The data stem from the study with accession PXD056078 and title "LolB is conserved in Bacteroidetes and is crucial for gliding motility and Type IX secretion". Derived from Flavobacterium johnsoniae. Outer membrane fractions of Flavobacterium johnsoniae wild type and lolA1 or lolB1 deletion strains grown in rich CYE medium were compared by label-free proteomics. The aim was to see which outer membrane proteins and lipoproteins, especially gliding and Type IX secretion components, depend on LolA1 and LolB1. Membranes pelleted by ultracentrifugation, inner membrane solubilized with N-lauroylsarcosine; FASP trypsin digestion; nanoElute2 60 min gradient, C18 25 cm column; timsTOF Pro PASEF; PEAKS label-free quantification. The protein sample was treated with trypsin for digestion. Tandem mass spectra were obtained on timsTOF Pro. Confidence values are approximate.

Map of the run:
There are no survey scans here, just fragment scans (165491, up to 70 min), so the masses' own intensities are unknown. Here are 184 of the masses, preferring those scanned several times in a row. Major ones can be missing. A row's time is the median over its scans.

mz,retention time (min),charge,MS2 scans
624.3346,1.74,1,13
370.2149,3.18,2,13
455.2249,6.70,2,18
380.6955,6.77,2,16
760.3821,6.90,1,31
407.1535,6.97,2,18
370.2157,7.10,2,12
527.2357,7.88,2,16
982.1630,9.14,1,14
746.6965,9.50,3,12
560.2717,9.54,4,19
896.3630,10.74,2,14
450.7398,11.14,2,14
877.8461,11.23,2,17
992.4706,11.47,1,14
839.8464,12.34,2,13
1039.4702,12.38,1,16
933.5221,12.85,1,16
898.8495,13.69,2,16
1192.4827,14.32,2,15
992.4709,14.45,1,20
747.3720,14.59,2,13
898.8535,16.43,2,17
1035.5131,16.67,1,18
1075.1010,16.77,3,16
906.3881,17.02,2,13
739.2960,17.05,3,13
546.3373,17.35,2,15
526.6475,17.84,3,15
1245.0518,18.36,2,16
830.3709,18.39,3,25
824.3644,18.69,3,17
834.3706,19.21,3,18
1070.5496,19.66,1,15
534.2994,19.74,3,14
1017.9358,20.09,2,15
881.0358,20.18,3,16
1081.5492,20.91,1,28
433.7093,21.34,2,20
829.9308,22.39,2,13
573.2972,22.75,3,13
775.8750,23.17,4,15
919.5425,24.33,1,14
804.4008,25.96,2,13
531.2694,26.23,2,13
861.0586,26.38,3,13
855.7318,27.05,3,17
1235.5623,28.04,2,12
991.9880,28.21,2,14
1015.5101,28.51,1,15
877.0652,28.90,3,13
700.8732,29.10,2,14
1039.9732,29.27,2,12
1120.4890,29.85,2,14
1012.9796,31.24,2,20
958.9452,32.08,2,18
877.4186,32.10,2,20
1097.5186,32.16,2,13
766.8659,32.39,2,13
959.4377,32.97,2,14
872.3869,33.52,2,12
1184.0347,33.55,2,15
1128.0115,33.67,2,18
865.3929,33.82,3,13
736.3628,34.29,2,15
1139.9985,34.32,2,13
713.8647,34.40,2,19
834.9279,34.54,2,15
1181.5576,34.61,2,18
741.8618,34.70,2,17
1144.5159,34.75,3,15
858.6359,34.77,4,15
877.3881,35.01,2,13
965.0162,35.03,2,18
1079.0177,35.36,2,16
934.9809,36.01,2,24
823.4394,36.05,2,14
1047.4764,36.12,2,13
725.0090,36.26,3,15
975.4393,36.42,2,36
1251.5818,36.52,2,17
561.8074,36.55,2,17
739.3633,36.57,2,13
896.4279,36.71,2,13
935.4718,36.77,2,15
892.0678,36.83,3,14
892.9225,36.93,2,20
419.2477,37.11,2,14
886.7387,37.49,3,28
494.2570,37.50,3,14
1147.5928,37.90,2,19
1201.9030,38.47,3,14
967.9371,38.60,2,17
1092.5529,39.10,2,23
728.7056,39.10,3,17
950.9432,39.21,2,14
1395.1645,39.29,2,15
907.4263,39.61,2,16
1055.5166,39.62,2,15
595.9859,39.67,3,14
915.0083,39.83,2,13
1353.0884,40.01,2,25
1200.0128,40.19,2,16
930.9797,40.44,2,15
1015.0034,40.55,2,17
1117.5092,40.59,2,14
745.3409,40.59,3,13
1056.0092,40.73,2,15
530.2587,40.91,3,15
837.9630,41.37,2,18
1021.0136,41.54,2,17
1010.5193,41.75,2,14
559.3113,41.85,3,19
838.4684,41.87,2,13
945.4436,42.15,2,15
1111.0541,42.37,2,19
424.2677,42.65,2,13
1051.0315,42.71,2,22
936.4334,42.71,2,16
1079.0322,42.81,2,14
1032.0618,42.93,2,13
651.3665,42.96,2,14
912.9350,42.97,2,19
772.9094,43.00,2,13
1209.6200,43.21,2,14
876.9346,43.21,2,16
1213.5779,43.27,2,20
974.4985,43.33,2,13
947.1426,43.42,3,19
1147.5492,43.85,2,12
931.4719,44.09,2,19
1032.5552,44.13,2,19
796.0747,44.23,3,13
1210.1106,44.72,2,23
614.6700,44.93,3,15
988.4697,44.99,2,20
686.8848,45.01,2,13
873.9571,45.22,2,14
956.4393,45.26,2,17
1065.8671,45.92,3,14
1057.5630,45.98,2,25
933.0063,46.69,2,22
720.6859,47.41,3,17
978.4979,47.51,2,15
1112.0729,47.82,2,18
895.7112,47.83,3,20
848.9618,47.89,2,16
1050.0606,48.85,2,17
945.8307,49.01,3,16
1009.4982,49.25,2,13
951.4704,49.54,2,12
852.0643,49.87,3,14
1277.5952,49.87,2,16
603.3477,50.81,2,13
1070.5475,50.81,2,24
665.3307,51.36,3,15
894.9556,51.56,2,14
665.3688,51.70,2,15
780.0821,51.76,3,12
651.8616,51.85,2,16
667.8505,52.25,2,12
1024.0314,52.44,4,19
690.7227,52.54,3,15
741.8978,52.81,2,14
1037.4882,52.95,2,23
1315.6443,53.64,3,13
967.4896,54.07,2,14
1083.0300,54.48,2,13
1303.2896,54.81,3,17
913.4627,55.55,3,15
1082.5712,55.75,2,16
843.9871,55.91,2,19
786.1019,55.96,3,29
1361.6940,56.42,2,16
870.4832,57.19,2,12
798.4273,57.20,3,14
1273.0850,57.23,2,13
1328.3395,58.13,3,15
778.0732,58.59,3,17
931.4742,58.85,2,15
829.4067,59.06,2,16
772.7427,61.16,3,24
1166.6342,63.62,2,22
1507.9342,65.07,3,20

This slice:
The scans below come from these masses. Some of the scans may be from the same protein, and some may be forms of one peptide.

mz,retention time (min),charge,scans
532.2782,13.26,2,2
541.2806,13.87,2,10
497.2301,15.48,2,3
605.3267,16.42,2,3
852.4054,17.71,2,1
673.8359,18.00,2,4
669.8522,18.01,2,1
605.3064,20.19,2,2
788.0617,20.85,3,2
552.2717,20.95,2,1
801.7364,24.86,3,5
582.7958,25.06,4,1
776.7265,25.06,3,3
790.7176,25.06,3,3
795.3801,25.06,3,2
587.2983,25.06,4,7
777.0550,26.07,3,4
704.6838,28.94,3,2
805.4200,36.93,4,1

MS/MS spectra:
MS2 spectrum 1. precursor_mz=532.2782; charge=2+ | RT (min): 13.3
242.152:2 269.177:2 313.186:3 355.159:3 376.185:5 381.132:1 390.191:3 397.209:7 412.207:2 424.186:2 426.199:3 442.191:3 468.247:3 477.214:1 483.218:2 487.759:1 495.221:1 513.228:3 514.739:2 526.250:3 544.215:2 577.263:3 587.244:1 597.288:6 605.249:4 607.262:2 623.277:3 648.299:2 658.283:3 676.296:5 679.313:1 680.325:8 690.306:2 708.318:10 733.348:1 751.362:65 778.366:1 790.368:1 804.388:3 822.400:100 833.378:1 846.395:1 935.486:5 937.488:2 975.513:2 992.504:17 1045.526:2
Peaks accounted for:
ion	m/z
y_3 +SYK	397.209
y_4 +E	526.250
y_5 +A	597.288
y_6 +T(-18.01)	680.325
y_7 +A	751.362
y_7²⁺	376.185
y_8 +A	822.400
y_9 +L	935.486
y_9²⁺	468.247
y_10 +G	992.504
b_3 +AGL	242.152
b_4 +A	313.186
y_7-H2O	733.348
y_8-H2O	804.388
int. AT(-18.01)AE	355.159
Top hit: AGLAAT(-18.01)AESYK, probability 0.90

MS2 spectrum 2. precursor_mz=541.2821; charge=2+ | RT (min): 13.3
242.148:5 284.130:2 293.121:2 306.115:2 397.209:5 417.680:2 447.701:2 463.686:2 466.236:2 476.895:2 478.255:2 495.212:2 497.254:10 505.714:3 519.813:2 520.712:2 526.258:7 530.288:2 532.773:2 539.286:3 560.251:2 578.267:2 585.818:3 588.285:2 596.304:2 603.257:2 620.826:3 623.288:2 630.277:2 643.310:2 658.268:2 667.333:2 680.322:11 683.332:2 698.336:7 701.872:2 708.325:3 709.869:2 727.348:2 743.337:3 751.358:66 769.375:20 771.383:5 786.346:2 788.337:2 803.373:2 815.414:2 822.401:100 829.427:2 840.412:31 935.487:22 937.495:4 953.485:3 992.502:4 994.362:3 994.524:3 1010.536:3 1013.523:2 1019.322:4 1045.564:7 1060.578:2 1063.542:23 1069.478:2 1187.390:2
Compared with scan 1, the neutral mass is about 18.01 Da heavier. Shared peaks include that scan's b_3, y_3 and y_4. Shifted by that mass: scan 1's y_6 to 698.336, y_7 to 769.375, y_8 to 840.412.
Peaks accounted for:
ion	m/z
y_3 +SYK	397.209
y_4 +E	526.258
y_6 +TA	698.336
y_7 +A	769.375
y_8 +A	840.412
b_3 +AGL	242.148
y_6-H2O	680.322
y_7-H2O	751.358
y_8-H2O	822.401
y_9-H2O	935.487
y_10-H2O	992.502
y_10-NH3²⁺	497.254
precursor-NH3²⁺	532.773
Top hit: AGLAATAESYK, probability 0.99

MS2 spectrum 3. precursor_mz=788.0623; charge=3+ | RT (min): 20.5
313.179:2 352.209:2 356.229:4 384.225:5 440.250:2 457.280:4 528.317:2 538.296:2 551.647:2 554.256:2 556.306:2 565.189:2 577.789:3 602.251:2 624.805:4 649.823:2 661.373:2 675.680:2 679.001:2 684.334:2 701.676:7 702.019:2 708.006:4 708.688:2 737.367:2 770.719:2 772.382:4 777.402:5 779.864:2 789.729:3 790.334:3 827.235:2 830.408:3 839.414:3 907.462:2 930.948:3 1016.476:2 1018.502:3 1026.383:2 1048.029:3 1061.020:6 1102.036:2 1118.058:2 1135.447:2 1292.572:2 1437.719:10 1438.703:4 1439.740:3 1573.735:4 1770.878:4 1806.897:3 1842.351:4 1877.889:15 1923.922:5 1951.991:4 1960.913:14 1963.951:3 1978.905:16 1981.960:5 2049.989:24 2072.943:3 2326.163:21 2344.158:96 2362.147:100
Peaks accounted for:
ion	m/z
y_9	1018.502
y_14²⁺	839.414
y_15 +E	1806.897
y_16 +A	1877.889
y_18 +AT	2049.989
y_19²⁺ +A	1061.020
b_5	384.225
b_7 +TA	556.306
b_9 +ES	772.382
y_13-NH3	1573.735
y_14-H2O²⁺	830.408
y_16-NH3²⁺	930.948
y_17-H2O	1960.913
y_18-H2O²⁺	1016.476
b_7-H2O	538.296
a_5	356.229
a_7	528.317
Top hit: AGLAATAESYKQH(+15.99)NQDLINSSK, probability 0.30; or other, probability 0.70

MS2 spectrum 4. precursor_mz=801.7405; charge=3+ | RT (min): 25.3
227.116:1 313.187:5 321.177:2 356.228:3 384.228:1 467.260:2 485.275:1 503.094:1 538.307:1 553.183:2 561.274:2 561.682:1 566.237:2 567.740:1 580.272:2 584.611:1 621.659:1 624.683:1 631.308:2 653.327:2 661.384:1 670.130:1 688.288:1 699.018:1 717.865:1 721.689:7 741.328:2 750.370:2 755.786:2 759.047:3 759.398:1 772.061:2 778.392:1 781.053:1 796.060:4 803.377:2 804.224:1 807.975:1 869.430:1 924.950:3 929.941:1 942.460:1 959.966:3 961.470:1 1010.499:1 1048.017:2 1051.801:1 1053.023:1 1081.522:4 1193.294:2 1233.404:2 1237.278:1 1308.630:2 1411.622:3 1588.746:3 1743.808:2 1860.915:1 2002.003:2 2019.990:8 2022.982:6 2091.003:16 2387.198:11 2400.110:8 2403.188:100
Peaks accounted for:
ion	m/z
y_3 +SSK	321.177
y_6 +LIN	661.384
y_16²⁺	959.966
y_17 +T	2019.990
y_17²⁺	1010.499
y_18 +A	2091.003
y_19²⁺ +A	1081.522
y_20³⁺ +L	759.047
b_4	313.187
b_5 +A	384.228
b_6 +T	485.275
b_14²⁺	750.370
y_7-NH3	759.398
b_6-H2O	467.260
b_7-H2O	538.307
a_5	356.228
precursor-NH3³⁺	796.060
precursor	2403.188
Top hit: AGLAATAESYK(+57.02)QHNQDLINSSK, probability 0.20; or AGLAATAESYKQH(+57.02)NQDLINSSK, probability 0.20; or other, probability 0.60

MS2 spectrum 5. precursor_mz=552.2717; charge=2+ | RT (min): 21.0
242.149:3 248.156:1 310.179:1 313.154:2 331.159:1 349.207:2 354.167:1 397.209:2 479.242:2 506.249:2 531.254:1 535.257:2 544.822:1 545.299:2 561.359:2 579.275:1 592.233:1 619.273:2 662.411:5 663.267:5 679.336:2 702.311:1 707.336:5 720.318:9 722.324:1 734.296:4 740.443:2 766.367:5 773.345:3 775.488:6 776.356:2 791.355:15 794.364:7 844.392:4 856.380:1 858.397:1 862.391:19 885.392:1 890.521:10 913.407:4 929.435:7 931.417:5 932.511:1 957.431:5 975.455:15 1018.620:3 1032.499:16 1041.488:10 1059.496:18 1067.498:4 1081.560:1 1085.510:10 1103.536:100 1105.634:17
Compared with scan 2, the neutral mass is about 21.98 Da heavier. The peaks in common include scan 2's b_3 and y_3. Shifted by that mass: that scan's y_6 to 720.318, y_7 to 791.355, y_8 to 862.391.
Peaks accounted for:
ion	m/z
y_2 +YK	310.179
y_3 +S	397.209
y_5 +AE(+21.98)	619.273
y_6 +T	720.318
y_7 +A	791.355
y_8 +A	862.391
y_10 +GL	1032.499
b_3 +AGL	242.149
b_8	707.336
b_9 +S	794.364
b_10 +Y	957.431
y_6-H2O	702.311
y_7-H2O	773.345
y_8-H2O	844.392
y_9-H2O²⁺	479.242
b_9-H2O	776.356
a_8	679.336
a_9	766.367
a_10	929.435
precursor	1103.536
Top hit: AGLAATAESYK plus a sodium ion in place of a proton (+21.982 Da), site not determined, probability 0.90

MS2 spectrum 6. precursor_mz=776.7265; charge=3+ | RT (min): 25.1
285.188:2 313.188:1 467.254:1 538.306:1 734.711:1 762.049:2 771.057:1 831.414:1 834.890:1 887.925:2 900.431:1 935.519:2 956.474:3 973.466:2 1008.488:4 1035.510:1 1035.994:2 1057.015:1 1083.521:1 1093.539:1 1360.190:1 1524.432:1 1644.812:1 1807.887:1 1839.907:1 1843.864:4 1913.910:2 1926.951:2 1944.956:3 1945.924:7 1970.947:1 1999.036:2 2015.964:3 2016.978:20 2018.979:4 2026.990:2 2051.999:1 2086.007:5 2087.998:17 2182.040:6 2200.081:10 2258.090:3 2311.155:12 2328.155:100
Peaks accounted for: no ion series assigned
Top hit: none found

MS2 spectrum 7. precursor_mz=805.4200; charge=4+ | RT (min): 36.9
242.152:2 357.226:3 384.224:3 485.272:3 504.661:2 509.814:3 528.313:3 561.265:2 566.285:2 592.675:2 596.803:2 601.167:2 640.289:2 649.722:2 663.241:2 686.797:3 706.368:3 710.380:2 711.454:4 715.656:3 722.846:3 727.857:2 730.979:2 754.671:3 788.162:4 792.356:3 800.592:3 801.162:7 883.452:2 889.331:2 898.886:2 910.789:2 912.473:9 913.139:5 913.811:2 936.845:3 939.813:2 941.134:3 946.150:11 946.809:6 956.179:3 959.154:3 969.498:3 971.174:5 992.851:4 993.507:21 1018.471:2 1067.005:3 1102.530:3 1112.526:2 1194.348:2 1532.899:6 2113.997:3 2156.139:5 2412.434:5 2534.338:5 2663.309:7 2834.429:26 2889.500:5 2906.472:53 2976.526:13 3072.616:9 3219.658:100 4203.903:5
Peaks accounted for:
ion	m/z
y_9²⁺	509.814
y_14	1532.899
y_16³⁺ +QD	592.675
y_19 +Q(+0.98)HN	2156.139
y_22 +SYK	2534.338
y_23 +E	2663.309
y_26 +ATA	2906.472
y_26³⁺	969.498
b_3 +AGL	242.152
b_5 +AA	384.224
b_6 +T	485.272
b_12²⁺	596.803
b_20	2113.997
y_26-NH3	2889.500
y_28-H2O	3072.616
precursor-NH3⁴⁺	801.162
Top hit: AGLAATAESYKQ(+0.98)HNQDLINSSKDLTVLTTK, probability 0.35; or AGLAATAESYKQHN(+0.98)QDLINSSKDLTVLTTK, probability 0.30; or AGLAATAESYKQHNQ(+0.98)DLINSSKDLTVLTTK, probability 0.10; or AGLAATAESYKQHNQDLINSSKDLTVLTTK at M+1, probability 0.05; or other, probability 0.20

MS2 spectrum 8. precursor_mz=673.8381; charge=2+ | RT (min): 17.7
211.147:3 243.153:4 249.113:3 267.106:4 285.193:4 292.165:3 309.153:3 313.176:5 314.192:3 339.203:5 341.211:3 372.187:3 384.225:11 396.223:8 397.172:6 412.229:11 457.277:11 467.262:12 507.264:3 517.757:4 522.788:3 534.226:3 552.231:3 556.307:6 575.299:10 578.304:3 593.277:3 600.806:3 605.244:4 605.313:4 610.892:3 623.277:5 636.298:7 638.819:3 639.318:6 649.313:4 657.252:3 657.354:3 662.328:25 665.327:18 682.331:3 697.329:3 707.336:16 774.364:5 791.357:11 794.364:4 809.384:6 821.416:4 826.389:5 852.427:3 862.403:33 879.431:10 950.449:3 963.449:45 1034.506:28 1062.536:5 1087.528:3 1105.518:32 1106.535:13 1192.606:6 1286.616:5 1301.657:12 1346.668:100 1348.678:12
Compared with scan 2, the neutral mass is about 265.11 Da heavier. Shifted by that mass: scan 2's y_3 to 662.328 (y_5 here), y_4 to 791.357 (y_6 here), y_6 to 963.449 (y_8 here), y_7 to 1034.506 (y_9 here), y_8 to 1105.518 (y_10 here).
Peaks accounted for:
ion	m/z
y_3 +KQH	412.229
y_4 +Y	575.299
y_5 +S	662.328
y_6 +E	791.357
y_7 +A	862.403
y_8 +T	963.449
y_9 +A	1034.506
y_9²⁺	517.757
y_10 +A	1105.518
b_5	384.225
b_7 +TA	556.307
y_2-NH3	267.106
y_10-H2O	1087.528
y_11-H2O²⁺	600.806
b_6-H2O	467.262
precursor-NH3²⁺	665.327
precursor	1346.668
int. YK	292.165
Top hit: AGLAATAESYKQH, probability 0.99

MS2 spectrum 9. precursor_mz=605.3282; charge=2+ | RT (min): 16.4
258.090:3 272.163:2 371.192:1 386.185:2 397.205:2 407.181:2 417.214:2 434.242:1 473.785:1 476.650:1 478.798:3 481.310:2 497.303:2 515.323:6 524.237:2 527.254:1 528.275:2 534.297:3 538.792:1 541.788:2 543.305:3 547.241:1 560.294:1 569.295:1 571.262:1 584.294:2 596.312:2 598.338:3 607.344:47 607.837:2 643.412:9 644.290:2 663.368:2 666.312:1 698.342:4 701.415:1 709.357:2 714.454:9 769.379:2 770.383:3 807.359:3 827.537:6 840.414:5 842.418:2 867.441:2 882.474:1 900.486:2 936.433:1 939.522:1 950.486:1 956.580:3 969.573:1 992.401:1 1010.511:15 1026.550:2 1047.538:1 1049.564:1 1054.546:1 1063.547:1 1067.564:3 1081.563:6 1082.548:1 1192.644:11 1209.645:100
Relative to scan 2, this peptide measures about 128.09 Da heavier. Shared peaks include that scan's y_3, y_6, y_7 and y_8.
Peaks accounted for:
ion	m/z
y_3 +SYK	397.205
y_6 +TAE	698.342
y_7 +A	769.379
y_8 +A	840.414
y_10 +GL	1010.511
y_11 +A	1081.563
b_10	900.486
b_11 +Y	1063.547
b_10-H2O	882.474
Top hit: KAGLAATAESYK, probability 0.90

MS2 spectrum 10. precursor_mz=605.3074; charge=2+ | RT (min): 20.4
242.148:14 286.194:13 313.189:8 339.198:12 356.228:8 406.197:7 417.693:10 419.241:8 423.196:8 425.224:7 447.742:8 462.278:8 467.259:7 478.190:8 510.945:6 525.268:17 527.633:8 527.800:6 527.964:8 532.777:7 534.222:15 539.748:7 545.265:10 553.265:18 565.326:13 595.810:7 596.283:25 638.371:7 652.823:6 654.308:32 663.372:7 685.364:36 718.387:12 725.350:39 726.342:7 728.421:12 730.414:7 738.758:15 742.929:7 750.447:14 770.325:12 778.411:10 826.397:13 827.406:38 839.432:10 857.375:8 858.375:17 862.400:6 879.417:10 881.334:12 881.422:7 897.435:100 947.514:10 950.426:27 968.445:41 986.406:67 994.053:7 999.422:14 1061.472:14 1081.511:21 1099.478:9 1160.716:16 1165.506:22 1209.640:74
Relative to scan 2, the neutral mass is about 128.05 Da heavier. Recurring here: scan 2's b_3. Shifted by that mass: scan 2's y_3 to 525.268 (y_4 here), y_4 to 654.308 (y_5 here), y_6 to 826.397 (y_7 here), y_7 to 897.435 (y_8 here).
Peaks accounted for:
ion	m/z
y_4	525.268
y_5 +E	654.308
y_6 +A	725.350
y_7 +T	826.397
y_8 +A	897.435
b_3 +AGL	242.148
b_4 +A	313.189
y_8-H2O	879.417
b_6-H2O	467.259
Top hit: AGLAATAESYKQ, probability 0.99

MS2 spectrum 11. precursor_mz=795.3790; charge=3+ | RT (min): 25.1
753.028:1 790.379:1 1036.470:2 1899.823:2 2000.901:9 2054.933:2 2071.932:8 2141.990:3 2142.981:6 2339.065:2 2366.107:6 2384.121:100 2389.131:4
Peaks accounted for:
ion	m/z
y_16	1899.823
y_17 +T	2000.901
y_18 +A	2071.932
y_18²⁺	1036.470
y_19 +A	2142.981
y_18-NH3	2054.933
precursor	2384.121
Top hit: AGLAATAESYKQHNQDLINSSK with a potassium ion in place of a proton (+37.956 Da); the site is not settled, probability 0.40; or other, probability 0.60

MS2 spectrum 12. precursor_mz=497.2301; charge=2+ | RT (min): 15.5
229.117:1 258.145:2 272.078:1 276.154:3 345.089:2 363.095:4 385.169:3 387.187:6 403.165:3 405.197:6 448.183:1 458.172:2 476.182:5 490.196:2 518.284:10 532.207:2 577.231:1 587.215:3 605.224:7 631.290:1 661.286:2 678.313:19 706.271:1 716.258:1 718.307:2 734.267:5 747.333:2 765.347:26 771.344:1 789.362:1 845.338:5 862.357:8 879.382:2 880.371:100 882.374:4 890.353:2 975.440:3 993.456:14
Peaks accounted for:
ion	m/z
y_2 +EK	276.154
y_3 +E	405.197
y_4 +L	518.284
y_5 +C(+57.02)	678.313
y_6 +S	765.347
y_7 +N(+0.98)	880.371
b_2 +LN(+0.98)	229.117
b_4 +SC(+57.02)	476.182
b_6 +LE	718.307
y_2-H2O	258.145
y_3-H2O	387.187
y_5-NH3	661.286
y_6-H2O	747.333
y_7-H2O	862.357
b_4-H2O	458.172
a_4	448.183
precursor	993.456
int. N(+0.98)SC(+57.02)-H2O	345.089
int. N(+0.98)SC(+57.02)	363.095
int. C(+57.02)LE	403.165
int. SC(+57.02)LE	490.196
int. C(+57.02)LEE	532.207
Top hit: LN(+0.98)SC(+57.02)LEEK, probability 0.99

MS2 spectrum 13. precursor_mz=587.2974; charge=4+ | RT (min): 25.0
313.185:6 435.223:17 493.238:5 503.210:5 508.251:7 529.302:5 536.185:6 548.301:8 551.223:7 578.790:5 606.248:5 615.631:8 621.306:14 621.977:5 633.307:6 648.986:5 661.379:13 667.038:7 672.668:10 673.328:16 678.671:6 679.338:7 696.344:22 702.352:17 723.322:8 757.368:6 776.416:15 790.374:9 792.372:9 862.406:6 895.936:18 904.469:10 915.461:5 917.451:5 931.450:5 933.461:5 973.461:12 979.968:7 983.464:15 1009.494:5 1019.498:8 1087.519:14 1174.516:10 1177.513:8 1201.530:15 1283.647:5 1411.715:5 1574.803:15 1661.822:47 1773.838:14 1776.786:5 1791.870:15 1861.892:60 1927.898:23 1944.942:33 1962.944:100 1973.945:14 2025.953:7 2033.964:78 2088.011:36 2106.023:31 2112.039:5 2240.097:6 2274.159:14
Against scan 8, this peptide measures about 999.50 Da heavier. Shifted by that mass: that scan's y_3 to 1411.715 (y_12 here), y_4 to 1574.803 (y_13 here), y_5 to 1661.822 (y_14 here), y_7 to 1861.892 (y_16 here), y_8 to 1962.944 (y_17 here).
Peaks accounted for:
ion	m/z
y_4	435.223
y_5 +I	548.301
y_6 +L	661.379
y_7 +D	776.416
y_8 +Q	904.469
y_11 +QHN	1283.647
y_12 +K	1411.715
y_13 +Y	1574.803
y_14 +S	1661.822
y_15²⁺ +E	895.936
y_16 +A	1861.892
y_16²⁺	931.450
y_16³⁺	621.306
y_17 +T	1962.944
y_18 +A	2033.964
y_18³⁺	678.671
y_19³⁺ +A	702.352
b_4	313.185
y_11-H2O²⁺	633.307
y_15-NH3	1773.838
y_17-H2O	1944.942
y_17-NH3²⁺	973.461
y_19-NH3	2088.011
b_10-H2O	917.451
Top hit: AGLAATAESYKQHNQDLINSSK, probability 0.99

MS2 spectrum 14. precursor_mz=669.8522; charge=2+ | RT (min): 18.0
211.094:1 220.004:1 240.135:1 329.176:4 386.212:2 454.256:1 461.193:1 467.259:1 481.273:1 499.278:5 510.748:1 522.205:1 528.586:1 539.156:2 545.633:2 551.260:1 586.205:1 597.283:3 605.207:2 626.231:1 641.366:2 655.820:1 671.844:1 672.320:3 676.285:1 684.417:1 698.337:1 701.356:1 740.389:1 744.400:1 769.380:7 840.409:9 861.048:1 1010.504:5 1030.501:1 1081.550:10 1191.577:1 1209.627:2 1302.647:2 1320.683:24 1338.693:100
Against scan 9, this peptide measures about 129.05 Da heavier. Recurring here: that scan's y_6, y_7, y_8, y_10 and y_11.
Peaks accounted for:
ion	m/z
y_5	597.283
y_6 +T	698.337
y_7 +A	769.380
y_8 +A	840.409
y_10 +GL	1010.504
y_11 +A	1081.550
y_12 +K	1209.627
b_3 +EKA	329.176
b_5 +GL	499.278
b_7 +AA	641.366
b_2-H2O	240.135
b_5-H2O	481.273
Top hit: EKAGLAATAESYK, probability 0.99

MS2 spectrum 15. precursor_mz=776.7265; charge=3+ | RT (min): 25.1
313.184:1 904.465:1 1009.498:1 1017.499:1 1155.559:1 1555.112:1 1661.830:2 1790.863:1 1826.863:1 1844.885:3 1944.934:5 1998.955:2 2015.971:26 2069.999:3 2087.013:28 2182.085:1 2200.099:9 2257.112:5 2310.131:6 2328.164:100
Peaks accounted for:
ion	m/z
y_8	904.465
y_10 +HN	1155.559
y_14	1661.830
y_15 +E	1790.863
y_17 +T(-18.01)A	1944.934
y_18 +A	2015.971
y_19 +A	2087.013
y_20 +L	2200.099
y_21 +G	2257.112
b_4	313.184
b_21	2182.085
y_16-NH3	1844.885
y_18-NH3	1998.955
y_19-NH3	2069.999
precursor	2328.164
Top hit: AGLAAT(-18.01)AESYKQHNQDLINSSK, probability 0.35; or other, probability 0.65

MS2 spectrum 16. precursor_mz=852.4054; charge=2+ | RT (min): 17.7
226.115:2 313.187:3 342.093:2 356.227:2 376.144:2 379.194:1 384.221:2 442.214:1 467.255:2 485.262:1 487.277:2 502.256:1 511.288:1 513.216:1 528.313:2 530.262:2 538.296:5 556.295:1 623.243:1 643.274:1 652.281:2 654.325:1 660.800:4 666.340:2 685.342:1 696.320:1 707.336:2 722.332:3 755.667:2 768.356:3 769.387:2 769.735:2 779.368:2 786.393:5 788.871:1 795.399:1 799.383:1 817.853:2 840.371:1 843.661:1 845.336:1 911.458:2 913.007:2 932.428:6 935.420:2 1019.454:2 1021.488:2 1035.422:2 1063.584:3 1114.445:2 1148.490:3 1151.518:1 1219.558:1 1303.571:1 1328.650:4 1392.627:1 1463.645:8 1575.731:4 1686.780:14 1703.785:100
Relative to scan 8, this peptide measures about 357.13 Da heavier. The peaks in common include that scan's b_5. Shifted by that mass, divided by the ion's charge: scan 8's y_4 to 932.428 (y_7 here), y_5 to 1019.454 (y_8 here), y_6 to 1148.490 (y_9 here), y_7 to 1219.558 (y_10 here), y_9²⁺ to 696.320 (y_12²⁺ here).
Peaks accounted for:
ion	m/z
y_3 +NQD	376.144
y_7	932.428
y_8 +S	1019.454
y_9 +E	1148.490
y_10 +A	1219.558
y_11²⁺ +T	660.800
y_12²⁺ +A	696.320
y_14 +LA	1575.731
b_4	313.187
b_5 +A	384.221
b_8 +TAE	685.342
b_13	1328.650
y_5-H2O	623.243
y_11-NH3	1303.571
y_11-NH3²⁺	652.281
y_14-H2O²⁺	779.368
b_6-H2O	467.255
b_7-H2O	538.296
a_5	356.227
precursor	1703.785
int. SYK	379.194
Top hit: AGLAATAESYKQHNQD, probability 0.99

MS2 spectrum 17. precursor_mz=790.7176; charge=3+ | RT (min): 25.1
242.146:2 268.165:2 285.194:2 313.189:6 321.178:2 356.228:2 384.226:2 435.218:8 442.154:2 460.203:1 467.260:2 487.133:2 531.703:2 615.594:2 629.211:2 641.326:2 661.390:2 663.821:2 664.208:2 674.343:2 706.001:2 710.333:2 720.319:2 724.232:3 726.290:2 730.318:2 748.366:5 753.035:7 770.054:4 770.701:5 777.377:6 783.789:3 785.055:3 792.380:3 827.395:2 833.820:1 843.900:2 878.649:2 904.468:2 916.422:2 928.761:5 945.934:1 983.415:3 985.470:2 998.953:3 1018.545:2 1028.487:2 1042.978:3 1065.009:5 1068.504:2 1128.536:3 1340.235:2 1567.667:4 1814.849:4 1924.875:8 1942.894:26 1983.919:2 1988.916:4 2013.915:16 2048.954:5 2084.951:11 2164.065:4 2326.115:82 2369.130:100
Peaks accounted for:
ion	m/z
y_3 +SSK	321.178
y_4 +N	435.218
y_6 +LI	661.390
y_8 +QD	904.468
y_15	1814.849
y_19²⁺	1065.009
y_19³⁺	710.333
b_3 +AGL	242.146
b_4 +A	313.189
b_5 +A	384.226
b_6-H2O	467.260
a_4	285.194
a_5	356.228
Top hit: AGLAATAESYKQHNQDLINSSK and an aluminium ion in place of three protons (+23.958 Da), position not fixed by the fragments, probability 0.40; or other, probability 0.60

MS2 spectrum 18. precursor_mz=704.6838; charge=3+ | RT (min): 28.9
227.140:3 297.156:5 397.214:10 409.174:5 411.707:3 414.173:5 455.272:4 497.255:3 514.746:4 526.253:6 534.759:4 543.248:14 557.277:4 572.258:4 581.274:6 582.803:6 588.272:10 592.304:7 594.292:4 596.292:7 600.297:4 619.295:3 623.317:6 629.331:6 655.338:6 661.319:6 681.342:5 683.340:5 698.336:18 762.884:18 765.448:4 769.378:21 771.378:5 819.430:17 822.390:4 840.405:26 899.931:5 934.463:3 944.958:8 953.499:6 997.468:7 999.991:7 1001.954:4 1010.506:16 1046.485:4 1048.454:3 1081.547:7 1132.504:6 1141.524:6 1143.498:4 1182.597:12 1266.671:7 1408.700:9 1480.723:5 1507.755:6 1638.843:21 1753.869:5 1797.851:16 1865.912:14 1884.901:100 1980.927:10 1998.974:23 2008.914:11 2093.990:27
Compared with scan 14, this peptide measures about 773.34 Da heavier. The peaks in common include scan 14's y_6, y_7, y_8, y_10 and y_11.
Peaks accounted for:
ion	m/z
y_3 +SYK	397.214
y_4 +E	526.253
y_6 +TA	698.336
y_7 +A	769.378
y_8 +A	840.405
y_9 +L	953.499
y_10 +G	1010.506
y_11 +A	1081.547
y_12 +K(+57.02)	1266.671
y_14²⁺ +EE	762.884
y_15²⁺ +L	819.430
y_16 +C(+57.02)	1797.851
y_17 +S	1884.901
y_18 +N	1998.974
y_18²⁺	999.991
b_5	588.272
y_8-H2O	822.390
y_8-H2O²⁺	411.707
y_10-NH3²⁺	497.255
y_14-NH3	1507.755
y_18-H2O	1980.927
b_3-H2O	297.156
b_9-NH3²⁺	543.248
b_10-H2O	1141.524
Top hit: LNSC(+57.02)LEEK(+57.02)AGLAATAESYK, probability 0.90

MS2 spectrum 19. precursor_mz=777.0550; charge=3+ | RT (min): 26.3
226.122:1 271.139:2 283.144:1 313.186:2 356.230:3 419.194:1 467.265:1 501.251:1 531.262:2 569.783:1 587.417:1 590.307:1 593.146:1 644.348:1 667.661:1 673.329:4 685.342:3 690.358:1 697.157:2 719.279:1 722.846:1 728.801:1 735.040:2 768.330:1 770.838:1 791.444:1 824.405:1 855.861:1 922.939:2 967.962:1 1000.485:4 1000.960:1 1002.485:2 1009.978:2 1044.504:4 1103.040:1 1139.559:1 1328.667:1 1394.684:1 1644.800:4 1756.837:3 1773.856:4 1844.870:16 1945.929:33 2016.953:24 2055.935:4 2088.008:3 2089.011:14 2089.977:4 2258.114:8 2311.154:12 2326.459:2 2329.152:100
Peaks accounted for:
ion	m/z
y_9²⁺	501.251
y_10²⁺ +H	569.783
y_12 +KQ	1394.684
y_14 +SY	1644.800
y_15 +E	1773.856
y_16 +A	1844.870
y_16²⁺	922.939
y_17 +T	1945.929
y_18 +A	2016.953
y_19 +A	2088.008
y_19²⁺	1044.504
y_21 +GL	2258.114
b_4	313.186
b_8	685.342
b_13	1328.667
y_15-NH3	1756.837
y_18-NH3²⁺	1000.485
b_6-H2O	467.265
precursor	2329.152
Top hit: AGLAATAESYKQHN(-17.03)QDLINSSK, probability 0.15; or AGLAATAESYKQHNQDLIN(-17.03)SSK, probability 0.15; or AGLAATAESYKQHNQ(-17.03)DLINSSK, probability 0.05; or other, probability 0.65

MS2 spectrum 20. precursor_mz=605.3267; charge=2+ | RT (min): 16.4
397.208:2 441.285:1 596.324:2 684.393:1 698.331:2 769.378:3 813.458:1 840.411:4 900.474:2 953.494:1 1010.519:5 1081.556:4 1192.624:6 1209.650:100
The same precursor as scan 9 and at about the same time. Recurring here: that scan's b_10, y_3, y_6, y_7, y_8, y_10 and y_11.
Peaks accounted for:
ion	m/z
y_3 +SYK	397.208
y_6 +TAE	698.331
y_7 +A	769.378
y_8 +A	840.411
y_9 +L	953.494
y_10 +G	1010.519
y_11 +A	1081.556
b_5	441.285
b_8 +ATA	684.393
b_9 +E	813.458
b_10 +S	900.474
precursor-H2O²⁺	596.324
precursor	1209.650
Top hit: KAGLAATAESYK, probability 0.99

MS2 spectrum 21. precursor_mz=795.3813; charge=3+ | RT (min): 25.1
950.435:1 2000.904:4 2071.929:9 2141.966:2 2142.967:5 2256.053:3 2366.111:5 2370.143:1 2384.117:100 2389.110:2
Peaks accounted for:
ion	m/z
y_16²⁺	950.435
y_17 +T	2000.904
y_18 +A	2071.929
y_19 +A	2142.967
y_20 +L	2256.053
precursor	2384.117
Top hit: AGLAATAESYKQHNQDLINSSK and a calcium ion in place of two protons (+37.947 Da), position not fixed by the fragments, probability 0.40; or other, probability 0.60

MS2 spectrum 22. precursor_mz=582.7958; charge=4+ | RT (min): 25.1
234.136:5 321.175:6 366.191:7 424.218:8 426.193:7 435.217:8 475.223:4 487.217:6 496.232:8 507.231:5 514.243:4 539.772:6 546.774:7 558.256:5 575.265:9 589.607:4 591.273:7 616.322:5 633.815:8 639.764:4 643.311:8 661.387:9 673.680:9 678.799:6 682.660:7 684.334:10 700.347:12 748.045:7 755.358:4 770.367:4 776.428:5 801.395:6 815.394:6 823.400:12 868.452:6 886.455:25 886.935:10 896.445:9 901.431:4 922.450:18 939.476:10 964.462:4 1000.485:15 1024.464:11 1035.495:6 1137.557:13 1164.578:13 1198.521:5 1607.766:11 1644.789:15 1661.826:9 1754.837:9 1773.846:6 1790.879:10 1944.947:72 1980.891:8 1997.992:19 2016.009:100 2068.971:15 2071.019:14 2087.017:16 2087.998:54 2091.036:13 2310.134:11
Peaks accounted for: no ion series assigned
Top hit: none found

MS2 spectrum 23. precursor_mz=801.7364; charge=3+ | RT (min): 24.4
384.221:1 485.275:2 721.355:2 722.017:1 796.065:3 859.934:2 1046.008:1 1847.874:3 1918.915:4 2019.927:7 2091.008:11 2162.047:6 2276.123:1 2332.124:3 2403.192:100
Peaks accounted for:
ion	m/z
y_14²⁺	859.934
y_15 +E	1847.874
y_16 +A	1918.915
y_18 +AT	2091.008
y_18²⁺	1046.008
y_19 +A	2162.047
y_19³⁺	721.355
y_21 +GL	2332.124
b_5	384.221
b_6 +T	485.275
precursor-NH3³⁺	796.065
precursor	2403.192
Top hit: AGLAATAESYK(+57.02)QHNQDLINSSK, probability 0.15; or AGLAATAESYKQH(+57.02)NQDLINSSK, probability 0.15; or other, probability 0.70

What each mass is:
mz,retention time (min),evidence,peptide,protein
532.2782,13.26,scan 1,AGLAAT(-18.01)AESYK,Chemotaxis protein MotB (A0A1M5SNU0)
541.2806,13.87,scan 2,AGLAATAESYK,Chemotaxis protein MotB (A0A1M5SNU0)
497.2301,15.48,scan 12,LN(+0.98)SC(+57.02)LEEK,Chemotaxis protein MotB (A0A1M5SNU0)
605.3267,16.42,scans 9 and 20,KAGLAATAESYK,Chemotaxis protein MotB (A0A1M5SNU0)
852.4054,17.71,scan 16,AGLAATAESYKQHNQD,Chemotaxis protein MotB (A0A1M5SNU0)
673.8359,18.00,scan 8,AGLAATAESYKQH,Chemotaxis protein MotB (A0A1M5SNU0)
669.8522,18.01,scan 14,EKAGLAATAESYK,Chemotaxis protein MotB (A0A1M5SNU0)
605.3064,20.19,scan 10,AGLAATAESYKQ,Chemotaxis protein MotB (A0A1M5SNU0)
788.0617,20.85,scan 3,AGLAATAESYKQH(+15.99)NQDLINSSK (only a guess),"Chemotaxis protein MotB (A0A1M5SNU0), if the peptide is right"
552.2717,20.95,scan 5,AGLAATAESYK with a sodium ion in place of a proton (+21.982 Da); the site is not settled,Chemotaxis protein MotB (A0A1M5SNU0)
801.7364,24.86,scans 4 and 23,AGLAATAESYK(+57.02)QHNQDLINSSK (only a guess),"Chemotaxis protein MotB (A0A1M5SNU0), if the peptide is right"
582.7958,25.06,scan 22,unassigned,-
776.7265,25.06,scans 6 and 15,AGLAAT(-18.01)AESYKQHNQDLINSSK (only a guess),"Chemotaxis protein MotB (A0A1M5SNU0), if the peptide is right"
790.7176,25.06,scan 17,AGLAATAESYKQHNQDLINSSK + an aluminium ion in place of three protons (+23.958 Da) (site open) (only a guess),"Chemotaxis protein MotB (A0A1M5SNU0), if the peptide is right"
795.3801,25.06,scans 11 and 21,"AGLAATAESYKQHNQDLINSSK plus a calcium ion in place of two protons (+37.947 Da), site not determined (only a guess)","Chemotaxis protein MotB (A0A1M5SNU0), if the peptide is right"
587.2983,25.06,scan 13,AGLAATAESYKQHNQDLINSSK,Chemotaxis protein MotB (A0A1M5SNU0)
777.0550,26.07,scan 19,AGLAATAESYKQHN(-17.03)QDLINSSK (only a guess),"Chemotaxis protein MotB (A0A1M5SNU0), if the peptide is right"
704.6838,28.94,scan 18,LNSC(+57.02)LEEK(+57.02)AGLAATAESYK,Chemotaxis protein MotB (A0A1M5SNU0)
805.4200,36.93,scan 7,AGLAATAESYKQ(+0.98)HNQDLINSSKDLTVLTTK (modification uncertain),Chemotaxis protein MotB (A0A1M5SNU0)

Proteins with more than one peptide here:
- Scans 1, 2, 5, 7, 8, 9, 10, 12, 13, 14, 16, 18 and 20: 10 peptides of Chemotaxis protein MotB (SAMN05444388_11065, A0A1M5SNU0). These scans cover residues 44-81 of its 277 residues. Scans 3, 4, 11, 15, 17, 19, 21 and 23 may belong here too.